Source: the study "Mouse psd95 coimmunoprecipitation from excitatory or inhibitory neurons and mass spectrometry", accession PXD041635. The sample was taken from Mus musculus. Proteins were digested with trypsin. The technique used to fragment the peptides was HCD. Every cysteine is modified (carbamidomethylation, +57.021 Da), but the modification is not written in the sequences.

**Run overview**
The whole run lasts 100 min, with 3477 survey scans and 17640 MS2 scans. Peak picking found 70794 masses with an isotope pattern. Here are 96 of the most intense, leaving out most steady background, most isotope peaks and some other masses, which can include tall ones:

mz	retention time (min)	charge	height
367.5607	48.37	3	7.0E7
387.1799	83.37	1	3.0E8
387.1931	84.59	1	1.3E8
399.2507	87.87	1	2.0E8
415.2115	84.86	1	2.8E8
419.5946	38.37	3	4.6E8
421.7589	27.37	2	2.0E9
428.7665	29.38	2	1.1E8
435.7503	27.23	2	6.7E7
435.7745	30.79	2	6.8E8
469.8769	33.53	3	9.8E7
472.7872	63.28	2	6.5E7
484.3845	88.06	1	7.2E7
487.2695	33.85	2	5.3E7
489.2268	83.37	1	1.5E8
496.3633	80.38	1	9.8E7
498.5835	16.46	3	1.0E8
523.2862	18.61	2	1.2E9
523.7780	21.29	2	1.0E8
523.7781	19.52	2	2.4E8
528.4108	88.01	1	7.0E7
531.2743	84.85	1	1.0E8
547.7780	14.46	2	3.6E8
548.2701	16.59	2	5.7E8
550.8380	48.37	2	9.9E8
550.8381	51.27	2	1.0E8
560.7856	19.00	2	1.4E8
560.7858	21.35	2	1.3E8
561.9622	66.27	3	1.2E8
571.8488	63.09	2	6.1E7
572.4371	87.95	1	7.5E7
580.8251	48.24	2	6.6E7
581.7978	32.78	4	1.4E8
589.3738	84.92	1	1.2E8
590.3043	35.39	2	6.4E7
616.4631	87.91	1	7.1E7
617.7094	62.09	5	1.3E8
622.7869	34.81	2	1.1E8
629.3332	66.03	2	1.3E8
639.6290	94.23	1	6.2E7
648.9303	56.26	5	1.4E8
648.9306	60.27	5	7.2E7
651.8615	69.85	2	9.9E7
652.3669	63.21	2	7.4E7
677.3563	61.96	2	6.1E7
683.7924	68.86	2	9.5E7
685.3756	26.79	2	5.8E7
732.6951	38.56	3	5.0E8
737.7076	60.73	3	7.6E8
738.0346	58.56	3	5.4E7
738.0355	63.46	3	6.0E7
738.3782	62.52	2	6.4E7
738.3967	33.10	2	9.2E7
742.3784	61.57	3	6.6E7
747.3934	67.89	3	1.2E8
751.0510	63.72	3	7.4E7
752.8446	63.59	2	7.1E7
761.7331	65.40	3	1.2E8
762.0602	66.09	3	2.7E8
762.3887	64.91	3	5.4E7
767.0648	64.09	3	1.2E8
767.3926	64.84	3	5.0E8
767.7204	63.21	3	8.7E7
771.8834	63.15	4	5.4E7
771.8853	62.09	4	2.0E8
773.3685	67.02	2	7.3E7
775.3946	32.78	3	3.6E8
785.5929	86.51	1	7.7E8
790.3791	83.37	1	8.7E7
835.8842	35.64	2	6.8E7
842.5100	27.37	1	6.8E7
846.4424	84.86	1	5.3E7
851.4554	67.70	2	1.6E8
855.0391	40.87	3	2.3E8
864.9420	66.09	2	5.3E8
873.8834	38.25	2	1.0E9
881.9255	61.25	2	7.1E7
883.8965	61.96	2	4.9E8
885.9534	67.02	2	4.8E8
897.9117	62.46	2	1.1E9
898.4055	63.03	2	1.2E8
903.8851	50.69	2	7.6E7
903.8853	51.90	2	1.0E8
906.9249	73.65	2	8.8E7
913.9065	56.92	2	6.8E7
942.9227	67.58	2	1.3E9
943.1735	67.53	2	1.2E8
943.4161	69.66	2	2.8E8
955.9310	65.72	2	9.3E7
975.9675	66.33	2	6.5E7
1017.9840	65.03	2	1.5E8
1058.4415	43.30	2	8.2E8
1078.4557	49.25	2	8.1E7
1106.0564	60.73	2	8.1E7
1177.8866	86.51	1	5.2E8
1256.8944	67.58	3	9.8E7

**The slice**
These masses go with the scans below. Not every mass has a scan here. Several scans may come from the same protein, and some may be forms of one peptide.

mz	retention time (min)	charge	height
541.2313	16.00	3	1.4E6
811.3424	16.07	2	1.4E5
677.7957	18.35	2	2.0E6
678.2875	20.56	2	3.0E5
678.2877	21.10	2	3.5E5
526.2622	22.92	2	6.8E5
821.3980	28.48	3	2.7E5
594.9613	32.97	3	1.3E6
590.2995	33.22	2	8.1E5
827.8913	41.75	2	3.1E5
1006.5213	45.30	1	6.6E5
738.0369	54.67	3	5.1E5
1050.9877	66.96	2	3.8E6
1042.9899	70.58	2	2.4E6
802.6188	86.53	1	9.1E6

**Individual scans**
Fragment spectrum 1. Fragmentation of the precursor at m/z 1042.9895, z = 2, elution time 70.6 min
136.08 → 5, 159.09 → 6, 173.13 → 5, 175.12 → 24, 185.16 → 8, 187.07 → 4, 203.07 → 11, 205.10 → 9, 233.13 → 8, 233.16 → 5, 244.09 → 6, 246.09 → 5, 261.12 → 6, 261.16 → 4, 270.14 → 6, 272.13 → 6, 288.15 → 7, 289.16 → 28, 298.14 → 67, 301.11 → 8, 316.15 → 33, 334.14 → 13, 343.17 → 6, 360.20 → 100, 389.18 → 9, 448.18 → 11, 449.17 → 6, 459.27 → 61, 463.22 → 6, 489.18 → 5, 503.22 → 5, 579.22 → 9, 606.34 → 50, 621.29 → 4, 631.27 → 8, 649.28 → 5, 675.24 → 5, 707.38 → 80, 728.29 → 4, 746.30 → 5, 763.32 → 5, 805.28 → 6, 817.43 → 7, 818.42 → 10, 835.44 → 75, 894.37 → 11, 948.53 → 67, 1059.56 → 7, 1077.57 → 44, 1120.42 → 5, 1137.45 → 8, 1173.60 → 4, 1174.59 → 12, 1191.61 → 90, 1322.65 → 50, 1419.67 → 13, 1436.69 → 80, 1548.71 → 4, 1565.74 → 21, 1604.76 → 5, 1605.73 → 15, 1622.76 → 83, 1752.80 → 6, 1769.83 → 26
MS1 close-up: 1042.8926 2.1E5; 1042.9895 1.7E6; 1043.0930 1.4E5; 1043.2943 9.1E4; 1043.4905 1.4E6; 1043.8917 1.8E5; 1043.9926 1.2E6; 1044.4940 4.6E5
Peak annotations: 175.12 is y1 | 187.07 is int(GE) | 203.07 is b2 | 205.10 is int(FG) | 233.16 is int(IF-CO) | 244.09 is int(EN) | 246.09 is int(NM) | 261.16 is int(IF) | 272.13 is y2-NH3 | 288.15 is a3 | 289.16 is y2 | 298.14 is b3-H2O | 301.11 is int(GEN) | 316.15 is b3 | 334.14 is int(FGE) | 343.17 is y3-NH3 | 360.20 is y3 | 448.18 is int(FGEN) | 459.27 is y4 | 463.22 is b4 | 489.18 is int(ENMN) | 606.34 is y5 | 621.29 is a6 | 631.27 is b6-H2O | 649.28 is b6 | 707.38 is y6 | 746.30 is b7-NH3 | 763.32 is b7 | 817.43 is y7-H2O | 818.42 is y7-NH3 | 835.44 is y7 | 894.37 is b8 | 948.53 is y8 | 1059.56 is y9-H2O | 1077.57 is y9 | 1120.42 is b10-NH3 | 1137.45 is b10 | 1173.60 is y10-H2O | 1174.59 is y10-NH3 | 1191.61 is y10 | 1322.65 is y11 | 1419.67 is y12-NH3 | 1436.69 is y12 | 1548.71 is y13-NH3 | 1565.74 is y13 | 1604.76 is y14-H2O | 1605.73 is y14-NH3 | 1622.76 is y14 | 1752.80 is y15-NH3 | 1769.83 is y15
Candidate: DSIFGENMNELQTFVANR (secure)
From: Glutamate receptor ionotropic, NMDA 2A (Grin2a, P35436)

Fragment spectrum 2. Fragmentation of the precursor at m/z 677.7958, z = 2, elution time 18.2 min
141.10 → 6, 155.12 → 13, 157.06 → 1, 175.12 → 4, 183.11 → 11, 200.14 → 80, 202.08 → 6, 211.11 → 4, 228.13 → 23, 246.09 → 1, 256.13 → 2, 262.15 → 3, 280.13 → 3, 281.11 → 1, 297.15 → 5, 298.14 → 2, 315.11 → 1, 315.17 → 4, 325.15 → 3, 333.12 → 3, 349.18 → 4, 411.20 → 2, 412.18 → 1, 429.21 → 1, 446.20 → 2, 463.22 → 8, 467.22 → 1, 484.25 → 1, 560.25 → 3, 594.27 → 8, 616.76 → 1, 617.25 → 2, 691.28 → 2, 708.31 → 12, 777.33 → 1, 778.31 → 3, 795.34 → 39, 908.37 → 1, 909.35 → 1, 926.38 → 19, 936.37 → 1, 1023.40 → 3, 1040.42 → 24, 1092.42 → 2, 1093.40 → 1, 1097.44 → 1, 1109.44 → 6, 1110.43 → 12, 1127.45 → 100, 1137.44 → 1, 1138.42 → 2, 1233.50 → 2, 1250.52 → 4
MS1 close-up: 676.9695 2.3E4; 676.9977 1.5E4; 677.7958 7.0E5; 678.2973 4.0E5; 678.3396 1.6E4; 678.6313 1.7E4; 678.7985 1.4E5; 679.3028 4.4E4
Peak annotations: 175.12 is y1 | 200.14 is a2 | 202.08 is int(SN) | 211.11 is b2-NH3 | 228.13 is b2 | 246.09 is int(NM) | 262.15 is y2 | 297.15 is b3-H2O | 298.14 is b3-NH3 | 315.11 is int(SNM-H2O) | 315.17 is b3 | 333.12 is int(SNM) | 349.18 is y3 | 411.20 is b4-H2O | 412.18 is b4-NH3 | 429.21 is b4 | 446.20 is y4-NH3 | 463.22 is y4 | 560.25 is b5 | 594.27 is y5 | 691.28 is y6-NH3 | 708.31 is y6 | 777.33 is y7-H2O | 778.31 is y7-NH3 | 795.34 is y7 | 908.37 is y8-H2O | 909.35 is y8-NH3 | 926.38 is y8 | 1023.40 is y9-NH3 | 1040.42 is y9 | 1109.44 is y10-H2O | 1110.43 is y10-NH3 | 1127.45 is y10
Candidate: NISNMSNMNSSR (secure)
From: Glutamate receptor ionotropic, NMDA 2A (Grin2a, P35436)

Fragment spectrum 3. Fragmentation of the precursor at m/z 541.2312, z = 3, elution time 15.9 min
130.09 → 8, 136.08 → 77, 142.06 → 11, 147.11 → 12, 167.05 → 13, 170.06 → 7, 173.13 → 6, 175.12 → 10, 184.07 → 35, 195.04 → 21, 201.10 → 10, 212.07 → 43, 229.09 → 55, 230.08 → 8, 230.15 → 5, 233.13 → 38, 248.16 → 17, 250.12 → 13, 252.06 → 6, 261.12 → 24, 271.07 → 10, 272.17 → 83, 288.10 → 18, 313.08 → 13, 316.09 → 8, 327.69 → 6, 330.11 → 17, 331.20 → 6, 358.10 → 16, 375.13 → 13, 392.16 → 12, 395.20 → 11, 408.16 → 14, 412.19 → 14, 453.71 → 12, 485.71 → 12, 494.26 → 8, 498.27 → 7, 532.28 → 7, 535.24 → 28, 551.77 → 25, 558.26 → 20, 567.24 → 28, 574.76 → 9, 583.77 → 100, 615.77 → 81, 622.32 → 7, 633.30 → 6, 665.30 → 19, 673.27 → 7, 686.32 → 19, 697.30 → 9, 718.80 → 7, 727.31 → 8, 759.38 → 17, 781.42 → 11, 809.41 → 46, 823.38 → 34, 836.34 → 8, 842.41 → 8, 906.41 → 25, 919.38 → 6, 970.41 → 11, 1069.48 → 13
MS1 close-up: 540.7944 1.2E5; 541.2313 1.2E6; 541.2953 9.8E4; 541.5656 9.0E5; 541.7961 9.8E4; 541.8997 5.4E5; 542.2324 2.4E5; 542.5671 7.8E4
Peak annotations: 130.09 is y1-NH3 | 136.08 is imm Y | 147.11 is y1 | 201.10 is a2 | 212.07 is b2-NH3 | 229.09 is b2 | 230.15 is y2-H2O | 248.16 is y2 | 331.20 is y3-CH4SO | 375.13 is b3-NH3 | 392.16 is b3 | 395.20 is y3 | 408.16 is int(PYM(ox)) | 412.19 is y6^2 | 453.71 is y7-CH4SO^2 | 485.71 is y7^2 | 494.26 is y4-CH4SO | 535.24 is y8-CH4SO^2 | 558.26 is y4 | 567.24 is y8^2 | 583.77 is y9-CH4SO^2 | 615.77 is y9^2 | 622.32 is y5-CH4SO | 665.30 is y10-CH4SO^2 | 673.27 is int(PYM(ox)HQ) | 686.32 is y5 | 697.30 is y10^2 | 759.38 is y6-CH4SO | 823.38 is y6 | 836.34 is int(PYM(ox)HQY) | 906.41 is y7-CH4SO | 970.41 is y7 | 1069.48 is y8-CH4SO
Candidate: NNYPYM(ox)HQYM(ox)TK (secure)
From: Glutamate receptor ionotropic, NMDA 2A (Grin2a, P35436)

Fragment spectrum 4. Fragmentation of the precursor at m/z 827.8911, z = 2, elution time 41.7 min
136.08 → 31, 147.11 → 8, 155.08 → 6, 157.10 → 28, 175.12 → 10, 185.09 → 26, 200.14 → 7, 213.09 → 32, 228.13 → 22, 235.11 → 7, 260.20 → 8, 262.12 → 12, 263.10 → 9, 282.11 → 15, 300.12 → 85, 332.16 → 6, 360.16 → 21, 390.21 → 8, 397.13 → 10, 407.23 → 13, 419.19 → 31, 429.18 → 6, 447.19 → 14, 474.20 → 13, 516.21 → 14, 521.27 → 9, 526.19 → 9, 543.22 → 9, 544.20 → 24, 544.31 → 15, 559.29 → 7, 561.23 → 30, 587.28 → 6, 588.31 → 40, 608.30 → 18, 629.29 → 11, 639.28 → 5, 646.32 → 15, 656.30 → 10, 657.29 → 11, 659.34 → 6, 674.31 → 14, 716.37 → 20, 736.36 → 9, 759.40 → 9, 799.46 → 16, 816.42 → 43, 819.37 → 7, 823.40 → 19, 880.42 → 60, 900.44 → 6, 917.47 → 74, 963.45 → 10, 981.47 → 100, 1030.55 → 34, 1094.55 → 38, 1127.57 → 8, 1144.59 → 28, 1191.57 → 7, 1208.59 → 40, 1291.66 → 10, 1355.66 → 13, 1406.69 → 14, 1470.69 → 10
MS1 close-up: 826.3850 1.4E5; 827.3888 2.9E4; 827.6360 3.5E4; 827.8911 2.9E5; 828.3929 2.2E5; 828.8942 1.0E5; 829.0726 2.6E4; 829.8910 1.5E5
Peak annotations: 147.11 is y1 | 157.10 is a2 | 185.09 is b2 | 200.14 is int(NL-CO) | 213.09 is int(PD) | 228.13 is int(NL) | 235.11 is int(DF-CO) | 260.20 is y2 | 262.12 is int(FN) | 263.10 is int(DF) | 282.11 is b3-H2O | 300.12 is b3 | 360.16 is int(PDF) | 390.21 is y3-NH3 | 407.23 is y3 | 419.19 is a4 | 429.18 is b4-H2O | 447.19 is b4 | 474.20 is int(PDFN) | 521.27 is y4 | 543.22 is b5-H2O | 544.20 is b5-NH3 | 544.31 is y5-CH4SO | 561.23 is b5 | 587.28 is int(PDFNL) | 608.30 is y5 | 646.32 is a6 | 656.30 is b6-H2O | 657.29 is b6-NH3 | 674.31 is b6 | 736.36 is y6 | 759.40 is y7-CH4SO | 816.42 is y8-CH4SO | 819.37 is precursor-NH3^2 | 823.40 is y7 | 880.42 is y8 | 917.47 is y9-CH4SO | 963.45 is y9-H2O | 981.47 is y9 | 1030.55 is y10-CH4SO | 1094.55 is y10 | 1144.59 is y11-CH4SO | 1191.57 is y11-NH3 | 1208.59 is y11 | 1291.66 is y12-CH4SO | 1355.66 is y12 | 1406.69 is y13-CH4SO | 1470.69 is y13
Candidate: SPDFNLTGSQSNM(ox)LK (secure)
From: Glutamate receptor ionotropic, NMDA 2A (Grin2a, P35436)

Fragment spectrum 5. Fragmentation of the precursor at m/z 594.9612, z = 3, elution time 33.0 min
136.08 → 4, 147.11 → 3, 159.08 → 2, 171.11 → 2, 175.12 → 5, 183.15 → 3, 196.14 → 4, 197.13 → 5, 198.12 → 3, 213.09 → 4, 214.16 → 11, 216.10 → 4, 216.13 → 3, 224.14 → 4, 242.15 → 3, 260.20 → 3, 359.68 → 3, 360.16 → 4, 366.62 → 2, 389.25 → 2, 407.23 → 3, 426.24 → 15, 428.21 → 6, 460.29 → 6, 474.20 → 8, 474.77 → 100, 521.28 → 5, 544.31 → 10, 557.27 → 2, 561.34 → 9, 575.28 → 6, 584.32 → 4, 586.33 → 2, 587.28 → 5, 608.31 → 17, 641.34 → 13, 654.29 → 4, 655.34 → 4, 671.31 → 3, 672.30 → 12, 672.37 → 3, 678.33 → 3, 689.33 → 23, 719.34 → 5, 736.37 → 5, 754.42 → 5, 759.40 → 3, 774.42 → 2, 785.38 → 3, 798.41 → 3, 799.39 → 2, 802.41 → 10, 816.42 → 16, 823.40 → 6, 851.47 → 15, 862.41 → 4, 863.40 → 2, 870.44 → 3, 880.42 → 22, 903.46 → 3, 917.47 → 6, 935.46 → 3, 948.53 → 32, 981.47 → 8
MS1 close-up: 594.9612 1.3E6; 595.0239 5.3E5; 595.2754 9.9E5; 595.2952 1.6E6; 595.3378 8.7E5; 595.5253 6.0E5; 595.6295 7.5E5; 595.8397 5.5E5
Relative to scan 4, the neutral mass is about 128.09 Da heavier. Recurring here: that scan's y2, y3, y4, y5, y6, y7, y8 and y9. Shifted by that mass: scan 4's b3 to 428.21 (b4 here), b4 to 575.28 (b5 here), b5 to 689.33 (b6 here), b6 to 802.41 (b7 here).
Peak annotations: 147.11 is y1 | 198.12 is b2-H2O | 216.13 is b2 | 260.20 is y2 | 359.68 is y6-H2O^2 | 360.16 is int(PDF) | 407.23 is y3 | 428.21 is b4 | 474.20 is int(PDFN) | 521.28 is y4 | 544.31 is y5-CH4SO | 557.27 is b5-H2O | 575.28 is b5 | 587.28 is int(PDFNL) | 608.31 is y5 | 671.31 is b6-H2O | 672.30 is b6-NH3 | 672.37 is y6-CH4SO | 689.33 is b6 | 719.34 is y6-NH3 | 736.37 is y6 | 759.40 is y7-CH4SO | 774.42 is a7 | 785.38 is b7-NH3 | 802.41 is b7 | 816.42 is y8-CH4SO | 823.40 is y7 | 862.41 is y8-H2O | 863.40 is y8-NH3 | 880.42 is y8 | 903.46 is b8 | 917.47 is y9-CH4SO | 981.47 is y9
Candidate: KSPDFNLTGSQSNM(ox)LK (secure)
From: Glutamate receptor ionotropic, NMDA 2A (Grin2a, P35436)
Probable co-eluting peptide: QLPPLGPTNPR, 2+, precursor 595.34. Ions: 175.12 is y1 | 242.15 is b2 | 584.32 is y5 | 641.34 is y6 | 754.42 is y7 | 851.47 is y8 | 948.53 is y9

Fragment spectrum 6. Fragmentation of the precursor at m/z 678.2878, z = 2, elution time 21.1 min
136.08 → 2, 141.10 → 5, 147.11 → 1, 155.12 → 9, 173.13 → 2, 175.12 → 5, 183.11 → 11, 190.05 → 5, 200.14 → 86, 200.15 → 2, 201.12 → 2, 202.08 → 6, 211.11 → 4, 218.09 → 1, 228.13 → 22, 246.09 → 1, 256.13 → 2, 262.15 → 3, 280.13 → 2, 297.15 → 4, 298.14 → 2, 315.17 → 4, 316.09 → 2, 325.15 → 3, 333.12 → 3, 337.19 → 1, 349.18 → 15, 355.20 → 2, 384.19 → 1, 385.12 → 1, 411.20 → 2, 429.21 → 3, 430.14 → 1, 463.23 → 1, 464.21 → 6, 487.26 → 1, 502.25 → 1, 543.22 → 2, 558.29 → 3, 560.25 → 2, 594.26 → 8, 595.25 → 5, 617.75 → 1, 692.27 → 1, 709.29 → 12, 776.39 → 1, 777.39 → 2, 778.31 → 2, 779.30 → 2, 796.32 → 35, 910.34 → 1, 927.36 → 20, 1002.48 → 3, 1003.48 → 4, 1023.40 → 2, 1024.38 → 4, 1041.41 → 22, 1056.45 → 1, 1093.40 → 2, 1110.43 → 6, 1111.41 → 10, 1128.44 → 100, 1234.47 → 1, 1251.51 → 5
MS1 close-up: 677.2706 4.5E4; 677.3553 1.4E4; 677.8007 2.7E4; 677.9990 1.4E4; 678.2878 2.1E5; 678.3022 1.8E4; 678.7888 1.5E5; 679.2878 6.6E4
Relative to scan 2, this peptide measures about 0.98 Da heavier. Shared peaks include scan 2's b2, b3, b4, b5, y1, y2 and y3. Moved by the same mass: that scan's y4 to 464.21, y5 to 595.25, y6 to 709.29, y7 to 796.32, y8 to 927.36.
Peak annotations: 173.13 is int(IS-CO) | 175.12 is y1 | 183.11 is int(IS-H2O) | 200.14 is a2 | 201.12 is int(IS) | 202.08 is int(SN) | 211.11 is b2-NH3 | 218.09 is int(NM-CO) | 228.13 is b2 | 246.09 is int(NM) | 262.15 is y2 | 297.15 is b3-H2O | 298.14 is b3-NH3 | 315.17 is b3 | 333.12 is int(SNM) | 349.18 is y3 | 411.20 is b4-H2O | 429.21 is b4 | 464.21 is y4 | 543.22 is b5-NH3 | 560.25 is b5 | 595.25 is y5 | 692.27 is y6-NH3 | 709.29 is y6 | 778.31 is y7-H2O | 779.30 is y7-NH3 | 796.32 is y7 | 910.34 is y8-NH3 | 927.36 is y8 | 1023.40 is y9-H2O | 1024.38 is y9-NH3 | 1041.41 is y9 | 1110.43 is y10-H2O | 1111.41 is y10-NH3 | 1128.44 is y10
Candidate: NISNMSNMN(deam)SSR (probable); else NISNMSN(deam)MNSSR (outside chance)
These differ only in where the modification sits.
From: Glutamate receptor ionotropic, NMDA 2A (Grin2a, P35436)

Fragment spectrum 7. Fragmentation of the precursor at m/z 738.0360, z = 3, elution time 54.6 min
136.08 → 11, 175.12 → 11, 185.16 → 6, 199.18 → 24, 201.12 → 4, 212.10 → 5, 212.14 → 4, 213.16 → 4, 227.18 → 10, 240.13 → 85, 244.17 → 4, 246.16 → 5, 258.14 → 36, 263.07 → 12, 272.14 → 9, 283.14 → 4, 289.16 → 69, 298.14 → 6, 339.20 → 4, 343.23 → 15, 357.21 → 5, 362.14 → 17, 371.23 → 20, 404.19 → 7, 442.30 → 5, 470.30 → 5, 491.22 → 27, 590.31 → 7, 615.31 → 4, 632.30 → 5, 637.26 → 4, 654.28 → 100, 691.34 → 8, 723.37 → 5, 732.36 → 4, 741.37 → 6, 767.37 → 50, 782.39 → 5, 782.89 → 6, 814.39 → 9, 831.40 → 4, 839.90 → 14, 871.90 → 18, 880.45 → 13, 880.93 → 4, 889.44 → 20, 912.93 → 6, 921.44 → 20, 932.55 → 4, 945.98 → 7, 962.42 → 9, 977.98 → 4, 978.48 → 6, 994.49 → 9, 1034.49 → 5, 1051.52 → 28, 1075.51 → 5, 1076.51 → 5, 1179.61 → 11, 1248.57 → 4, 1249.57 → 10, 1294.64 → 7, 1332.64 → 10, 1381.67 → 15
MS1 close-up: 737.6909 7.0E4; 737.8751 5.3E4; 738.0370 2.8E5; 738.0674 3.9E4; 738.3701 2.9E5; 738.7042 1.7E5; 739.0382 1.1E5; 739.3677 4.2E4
Peak annotations: 136.08 is imm Y | 175.12 is y1 | 185.16 is int(IV-CO) | 199.18 is int(LI-CO) | 201.12 is int(SL) | 213.16 is int(IV) | 227.18 is int(LI) | 240.13 is b3-H2O | 258.14 is b3 | 263.07 is int(DM(ox)) | 272.14 is y2-NH3 | 289.16 is y2 | 343.23 is a4 | 362.14 is int(VDM(ox)) | 371.23 is b4 | 404.19 is y3 | 442.30 is a5 | 470.30 is b5 | 491.22 is y4 | 590.31 is y10^2 | 637.26 is y5-NH3 | 654.28 is y5 | 691.34 is y12^2 | 723.37 is b14^2 | 732.36 is b7 | 767.37 is y6 | 782.39 is y14-CH4SO^2 | 782.89 is y14-CH4SO^2 13C | 814.39 is y14^2 | 839.90 is y15-CH4SO^2 | 871.90 is y15^2 | 880.45 is y7 | 889.44 is y16-CH4SO^2 | 912.93 is y16-NH3^2 | 921.44 is y16^2 | 945.98 is y17-CH4SO^2 | 977.98 is y17^2 | 978.48 is y17^2 13C | 994.49 is y8 | 1034.49 is y9-NH3 | 1051.52 is y9 | 1179.61 is y10 | 1294.64 is y11 | 1332.64 is b13 | 1381.67 is y12
Candidate: GSLIVDM(ox)VSDKGNLIYSDNR (secure)
From: Glutamate receptor ionotropic, NMDA 2A (Grin2a, P35436)

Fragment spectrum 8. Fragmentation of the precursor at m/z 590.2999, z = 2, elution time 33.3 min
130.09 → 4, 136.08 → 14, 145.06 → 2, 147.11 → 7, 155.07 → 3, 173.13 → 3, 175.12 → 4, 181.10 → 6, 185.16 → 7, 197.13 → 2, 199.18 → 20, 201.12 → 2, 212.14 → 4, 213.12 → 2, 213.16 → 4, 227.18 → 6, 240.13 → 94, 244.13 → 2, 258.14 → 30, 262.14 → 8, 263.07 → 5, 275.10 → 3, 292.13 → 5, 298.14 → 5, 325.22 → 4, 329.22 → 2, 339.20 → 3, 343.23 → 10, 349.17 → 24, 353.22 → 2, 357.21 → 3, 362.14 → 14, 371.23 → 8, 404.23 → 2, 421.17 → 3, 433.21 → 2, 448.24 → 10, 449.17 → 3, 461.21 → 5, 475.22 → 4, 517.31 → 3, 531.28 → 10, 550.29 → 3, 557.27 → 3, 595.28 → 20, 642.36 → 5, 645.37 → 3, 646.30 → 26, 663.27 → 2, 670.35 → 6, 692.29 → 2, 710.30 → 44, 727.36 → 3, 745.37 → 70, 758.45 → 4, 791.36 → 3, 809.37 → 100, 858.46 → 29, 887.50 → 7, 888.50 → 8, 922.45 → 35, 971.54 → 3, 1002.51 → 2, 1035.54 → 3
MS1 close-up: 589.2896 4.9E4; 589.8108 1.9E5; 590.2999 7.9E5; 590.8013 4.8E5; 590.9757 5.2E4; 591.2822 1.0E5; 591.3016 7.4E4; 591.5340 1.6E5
Against scan 7, this peptide measures about 1032.50 Da lighter. The peaks in common include that scan's b3 and b4. Shifted by that mass, divided by the ion's charge: that scan's y10 to 147.11 (y1 here), y11 to 262.14 (y2 here), y12 to 349.17 (y3 here), y14^2 to 298.14 (y5^2 here).
Peak annotations: 130.09 is y1-NH3 | 145.06 is b2 | 147.11 is y1 | 173.13 is int(SL-CO) | 185.16 is int(IV-CO) | 199.18 is int(LI-CO) | 201.12 is int(SL) | 213.16 is int(IV) | 227.18 is int(LI) | 240.13 is b3-H2O | 244.13 is y2-H2O | 258.14 is b3 | 262.14 is y2 | 263.07 is int(DM(ox)) | 298.14 is y5^2 | 343.23 is a4 | 349.17 is y3 | 353.22 is b4-H2O | 362.14 is int(VDM(ox)) | 371.23 is b4 | 448.24 is y4 | 449.17 is int(DM(ox)VS) | 461.21 is int(VDM(ox)V) | 475.22 is int(IVDM(ox)) | 531.28 is y5-CH4SO | 595.28 is y5 | 646.30 is y6-CH4SO | 692.29 is y6-H2O | 710.30 is y6 | 745.37 is y7-CH4SO | 791.36 is y7-H2O | 809.37 is y7 | 858.46 is y8-CH4SO | 922.45 is y8 | 971.54 is y9-CH4SO | 1035.54 is y9
Candidate: GSLIVDM(ox)VSDK (secure)
From: Glutamate receptor ionotropic, NMDA 2A (Grin2a, P35436)

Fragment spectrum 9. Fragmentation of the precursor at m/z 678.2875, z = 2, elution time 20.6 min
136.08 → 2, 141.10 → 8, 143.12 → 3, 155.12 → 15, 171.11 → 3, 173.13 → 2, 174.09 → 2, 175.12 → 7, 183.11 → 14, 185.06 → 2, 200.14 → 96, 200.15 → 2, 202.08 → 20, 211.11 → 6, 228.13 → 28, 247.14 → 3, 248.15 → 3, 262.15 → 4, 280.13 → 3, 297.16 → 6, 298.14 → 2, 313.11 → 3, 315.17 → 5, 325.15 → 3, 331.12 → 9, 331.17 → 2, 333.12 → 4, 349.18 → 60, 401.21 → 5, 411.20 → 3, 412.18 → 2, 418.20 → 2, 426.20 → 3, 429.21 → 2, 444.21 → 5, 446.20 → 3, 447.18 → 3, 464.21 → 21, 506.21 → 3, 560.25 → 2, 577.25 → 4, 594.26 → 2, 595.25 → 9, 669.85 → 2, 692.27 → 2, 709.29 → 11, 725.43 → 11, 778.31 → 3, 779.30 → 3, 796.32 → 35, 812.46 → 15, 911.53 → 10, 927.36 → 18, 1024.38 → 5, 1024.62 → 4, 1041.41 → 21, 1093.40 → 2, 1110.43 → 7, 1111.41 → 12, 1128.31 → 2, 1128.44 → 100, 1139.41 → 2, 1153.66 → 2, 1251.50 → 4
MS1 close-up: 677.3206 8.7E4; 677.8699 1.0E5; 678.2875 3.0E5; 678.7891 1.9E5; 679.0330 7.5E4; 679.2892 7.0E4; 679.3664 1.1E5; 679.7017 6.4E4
Same precursor as scan 6 and at about the same time. The peaks in common include scan 6's y3, y4, y5, y6, y7, y8, y9 and y10.
Peak annotations: 174.09 is int(SN-CO) | 175.12 is y1 | 200.14 is a2 | 202.08 is int(SN) | 211.11 is b2-NH3 | 228.13 is b2 | 262.15 is y2 | 297.16 is b3-H2O | 298.14 is b3-NH3 | 315.17 is b3 | 331.17 is y3-H2O | 333.12 is int(SNM) | 349.18 is y3 | 401.21 is a4 | 411.20 is b4-H2O | 412.18 is b4-NH3 | 429.21 is b4 | 446.20 is y4-H2O | 447.18 is y4-NH3 | 464.21 is y4 | 560.25 is b5 | 595.25 is y5 | 692.27 is y6-NH3 | 709.29 is y6 | 778.31 is y7-H2O | 779.30 is y7-NH3 | 796.32 is y7 | 927.36 is y8 | 1024.38 is y9-NH3 | 1041.41 is y9 | 1110.43 is y10-H2O | 1111.41 is y10-NH3 | 1128.44 is y10
Candidate: NISNMSNMN(deam)SSR (secure)
From: Glutamate receptor ionotropic, NMDA 2A (Grin2a, P35436)

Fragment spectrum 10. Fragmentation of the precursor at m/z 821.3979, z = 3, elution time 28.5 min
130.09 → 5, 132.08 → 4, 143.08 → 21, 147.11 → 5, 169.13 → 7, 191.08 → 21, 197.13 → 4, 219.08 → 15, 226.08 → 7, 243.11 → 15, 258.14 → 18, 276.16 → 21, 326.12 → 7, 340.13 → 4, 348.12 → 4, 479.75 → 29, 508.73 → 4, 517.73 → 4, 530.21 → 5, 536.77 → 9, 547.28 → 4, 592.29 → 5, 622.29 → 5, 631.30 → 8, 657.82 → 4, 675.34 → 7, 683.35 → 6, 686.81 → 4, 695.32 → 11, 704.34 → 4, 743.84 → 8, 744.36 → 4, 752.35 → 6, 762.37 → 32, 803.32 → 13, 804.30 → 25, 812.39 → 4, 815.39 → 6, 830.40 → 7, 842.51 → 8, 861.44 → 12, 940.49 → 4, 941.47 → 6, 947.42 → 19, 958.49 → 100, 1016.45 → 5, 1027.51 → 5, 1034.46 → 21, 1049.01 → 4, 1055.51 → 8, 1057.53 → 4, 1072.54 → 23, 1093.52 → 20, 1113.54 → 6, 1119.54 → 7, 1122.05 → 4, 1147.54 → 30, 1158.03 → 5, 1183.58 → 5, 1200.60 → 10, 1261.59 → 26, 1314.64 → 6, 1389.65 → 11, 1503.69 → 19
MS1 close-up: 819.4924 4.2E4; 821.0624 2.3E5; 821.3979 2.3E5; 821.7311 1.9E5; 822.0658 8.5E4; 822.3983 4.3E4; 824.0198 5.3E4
Peak annotations: 130.09 is y1-NH3 | 147.11 is y1 | 169.13 is int(PV-CO) | 191.08 is a2 | 197.13 is int(PV) | 219.08 is b2 | 243.11 is int(NQ) | 258.14 is y2-H2O | 276.16 is y2 | 348.12 is b3 | 479.75 is y8^2 | 508.73 is b9-H2O^2 | 517.73 is b9^2 | 536.77 is y9^2 | 547.28 is y4 | 592.29 is y10-NH3^2 | 622.29 is b11-H2O^2 | 631.30 is b11^2 | 657.82 is y11^2 | 675.34 is y5 | 683.35 is int(PVSQRD) | 686.81 is b12-NH3^2 | 695.32 is b12^2 | 704.34 is b6 | 743.84 is b13-NH3^2 | 744.36 is y6-H2O | 752.35 is b13^2 | 762.37 is y6 | 815.39 is y14^2 | 861.44 is y7 | 940.49 is y8-H2O | 941.47 is y8-NH3 | 947.42 is b8 | 958.49 is y8 | 1016.45 is b9-H2O | 1034.46 is b9 | 1049.01 is y18-NH3^2 | 1055.51 is y9-NH3 | 1057.53 is y18^2 | 1072.54 is y9 | 1093.52 is b19^2 | 1113.54 is y19-NH3^2 | 1119.54 is a10 | 1122.05 is y19^2 | 1147.54 is b10 | 1158.03 is b20^2 | 1183.58 is y10-NH3 | 1200.60 is y10 | 1261.59 is b11 | 1314.64 is y11 | 1389.65 is b12 | 1503.69 is b13
Candidate: SMESLRQDSLNQNPVSQRDEK picked at isotope +1 (secure)
From: Glutamate receptor ionotropic, NMDA 2A (Grin2a, P35436)

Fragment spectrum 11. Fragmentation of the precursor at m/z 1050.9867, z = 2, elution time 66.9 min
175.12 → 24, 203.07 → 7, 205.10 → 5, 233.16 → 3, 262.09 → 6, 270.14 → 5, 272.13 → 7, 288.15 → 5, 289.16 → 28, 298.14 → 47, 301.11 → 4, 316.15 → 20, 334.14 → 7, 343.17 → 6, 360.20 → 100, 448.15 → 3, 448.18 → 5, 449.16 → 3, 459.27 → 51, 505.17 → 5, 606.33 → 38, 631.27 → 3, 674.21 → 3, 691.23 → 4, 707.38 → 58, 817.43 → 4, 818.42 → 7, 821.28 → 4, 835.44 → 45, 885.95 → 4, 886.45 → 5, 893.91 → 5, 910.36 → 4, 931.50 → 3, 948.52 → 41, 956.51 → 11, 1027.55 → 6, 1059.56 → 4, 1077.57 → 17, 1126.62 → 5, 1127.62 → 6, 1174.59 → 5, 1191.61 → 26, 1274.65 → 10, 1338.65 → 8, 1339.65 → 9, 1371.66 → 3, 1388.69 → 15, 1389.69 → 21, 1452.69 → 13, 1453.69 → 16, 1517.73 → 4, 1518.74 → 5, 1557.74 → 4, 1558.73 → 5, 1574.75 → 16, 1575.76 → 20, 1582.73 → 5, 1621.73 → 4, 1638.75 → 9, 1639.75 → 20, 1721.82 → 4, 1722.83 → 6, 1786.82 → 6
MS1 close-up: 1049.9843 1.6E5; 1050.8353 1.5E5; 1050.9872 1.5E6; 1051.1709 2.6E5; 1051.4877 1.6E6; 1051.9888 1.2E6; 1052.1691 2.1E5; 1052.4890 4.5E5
Against scan 1, this peptide measures about 15.99 Da heavier. The peaks in common include scan 1's y3, y4, y5, y6, y7, y8, y9 and y10. Shifted by that mass: that scan's b8 to 910.36, y11 to 1338.65, y12 to 1452.69, y14 to 1638.75.
Peak annotations: 175.12 is y1 | 203.07 is b2 | 205.10 is int(FG) | 262.09 is int(NM(ox)) | 272.13 is y2-NH3 | 288.15 is a3 | 289.16 is y2 | 298.14 is b3-H2O | 301.11 is int(GEN) | 316.15 is b3 | 334.14 is int(FGE) | 343.17 is y3-NH3 | 360.20 is y3 | 448.15 is int(GENM(ox)) | 448.18 is int(FGEN) | 459.27 is y4 | 505.17 is int(ENM(ox)N) | 606.33 is y5 | 631.27 is b6-H2O | 707.38 is y6 | 817.43 is y7-H2O | 818.42 is y7-NH3 | 835.44 is y7 | 910.36 is b8 | 931.50 is y8-NH3 | 948.52 is y8 | 1059.56 is y9-H2O | 1077.57 is y9 | 1174.59 is y10-NH3 | 1191.61 is y10 | 1274.65 is y11-CH4SO | 1338.65 is y11 | 1339.65 is y11 13C | 1388.69 is y12-CH4SO | 1389.69 is y12-CH4SO 13C | 1452.69 is y12 | 1453.69 is y12 13C | 1517.73 is y13-CH4SO | 1518.74 is y13-CH4SO 13C | 1574.75 is y14-CH4SO | 1575.76 is y14-CH4SO 13C | 1621.73 is y14-NH3 | 1638.75 is y14 | 1721.82 is y15-CH4SO | 1722.83 is y15-CH4SO 13C
Candidate: DSIFGENM(ox)NELQTFVANR (secure)
From: Glutamate receptor ionotropic, NMDA 2A (Grin2a, P35436)

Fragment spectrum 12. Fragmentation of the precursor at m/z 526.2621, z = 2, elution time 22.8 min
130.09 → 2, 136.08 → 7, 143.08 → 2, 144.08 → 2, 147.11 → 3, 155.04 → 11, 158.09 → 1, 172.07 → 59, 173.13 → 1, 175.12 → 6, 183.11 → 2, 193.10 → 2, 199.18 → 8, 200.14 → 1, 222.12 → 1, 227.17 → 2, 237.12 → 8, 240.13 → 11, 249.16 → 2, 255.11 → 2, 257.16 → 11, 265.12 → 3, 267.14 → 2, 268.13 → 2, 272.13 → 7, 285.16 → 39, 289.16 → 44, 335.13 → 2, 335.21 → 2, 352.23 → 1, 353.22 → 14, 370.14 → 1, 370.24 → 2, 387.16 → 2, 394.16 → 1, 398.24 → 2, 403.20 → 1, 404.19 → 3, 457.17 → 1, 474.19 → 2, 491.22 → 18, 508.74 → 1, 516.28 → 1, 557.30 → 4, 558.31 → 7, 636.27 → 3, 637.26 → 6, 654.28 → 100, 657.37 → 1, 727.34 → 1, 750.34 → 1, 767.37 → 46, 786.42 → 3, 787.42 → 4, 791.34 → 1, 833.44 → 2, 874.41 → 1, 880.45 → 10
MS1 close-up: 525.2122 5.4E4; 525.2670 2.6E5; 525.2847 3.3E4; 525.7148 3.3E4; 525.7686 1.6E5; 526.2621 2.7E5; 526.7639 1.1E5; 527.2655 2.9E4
Compared with scan 7, this peptide measures about 1160.58 Da lighter. Recurring here: scan 7's y1, y2, y3, y4, y5, y6 and y7. Shifted by that mass: that scan's b13 to 172.07 (b2 here).
Peak annotations: 136.08 is imm Y | 144.08 is a2 | 155.04 is b2-NH3 | 158.09 is y1-NH3 | 172.07 is b2 | 175.12 is y1 | 199.18 is int(LI-CO) | 227.17 is int(LI) | 257.16 is a3 | 267.14 is b3-H2O | 268.13 is b3-NH3 | 272.13 is y2-NH3 | 285.16 is b3 | 289.16 is y2 | 370.24 is a4 | 387.16 is y3-NH3 | 398.24 is b4 | 404.19 is y3 | 474.19 is y4-NH3 | 491.22 is y4 | 636.27 is y5-H2O | 637.26 is y5-NH3 | 654.28 is y5 | 750.34 is y6-NH3 | 767.37 is y6 | 880.45 is y7
Candidate: GNLIYSDNR (secure)
From: Glutamate receptor ionotropic, NMDA 2A (Grin2a, P35436)

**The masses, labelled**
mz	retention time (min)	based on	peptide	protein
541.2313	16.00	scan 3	NNYPYM(ox)HQYM(ox)TK	Grin2a
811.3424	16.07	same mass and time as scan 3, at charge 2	NNYPYM(ox)HQYM(ox)TK	Grin2a
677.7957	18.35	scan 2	NISNMSNMNSSR	Grin2a
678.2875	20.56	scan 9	NISNMSNMN(deam)SSR	Grin2a
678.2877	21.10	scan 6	NISNMSNMN(deam)SSR (site uncertain)	Grin2a
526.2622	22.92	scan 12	GNLIYSDNR	Grin2a
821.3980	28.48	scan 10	SMESLRQDSLNQNPVSQRDEK picked at isotope +1	Grin2a
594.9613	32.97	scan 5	KSPDFNLTGSQSNM(ox)LK	Grin2a
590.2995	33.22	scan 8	GSLIVDM(ox)VSDK	Grin2a
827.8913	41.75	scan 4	SPDFNLTGSQSNM(ox)LK	Grin2a
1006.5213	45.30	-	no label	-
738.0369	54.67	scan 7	GSLIVDM(ox)VSDKGNLIYSDNR	Grin2a
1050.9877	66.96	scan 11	DSIFGENM(ox)NELQTFVANR	Grin2a
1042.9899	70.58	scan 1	DSIFGENMNELQTFVANR	Grin2a
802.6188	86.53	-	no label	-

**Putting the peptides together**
- Scans 1, 2, 3, 4, 5, 6, 7, 8, 9, 10, 11 and 12: 9 peptides of Glutamate receptor ionotropic, NMDA 2A (Grin2a, P35436). These scans cover residues 696-707, 881-896, 903-914, 928-947, 953-970 and 1017-1037 of its 1464 residues.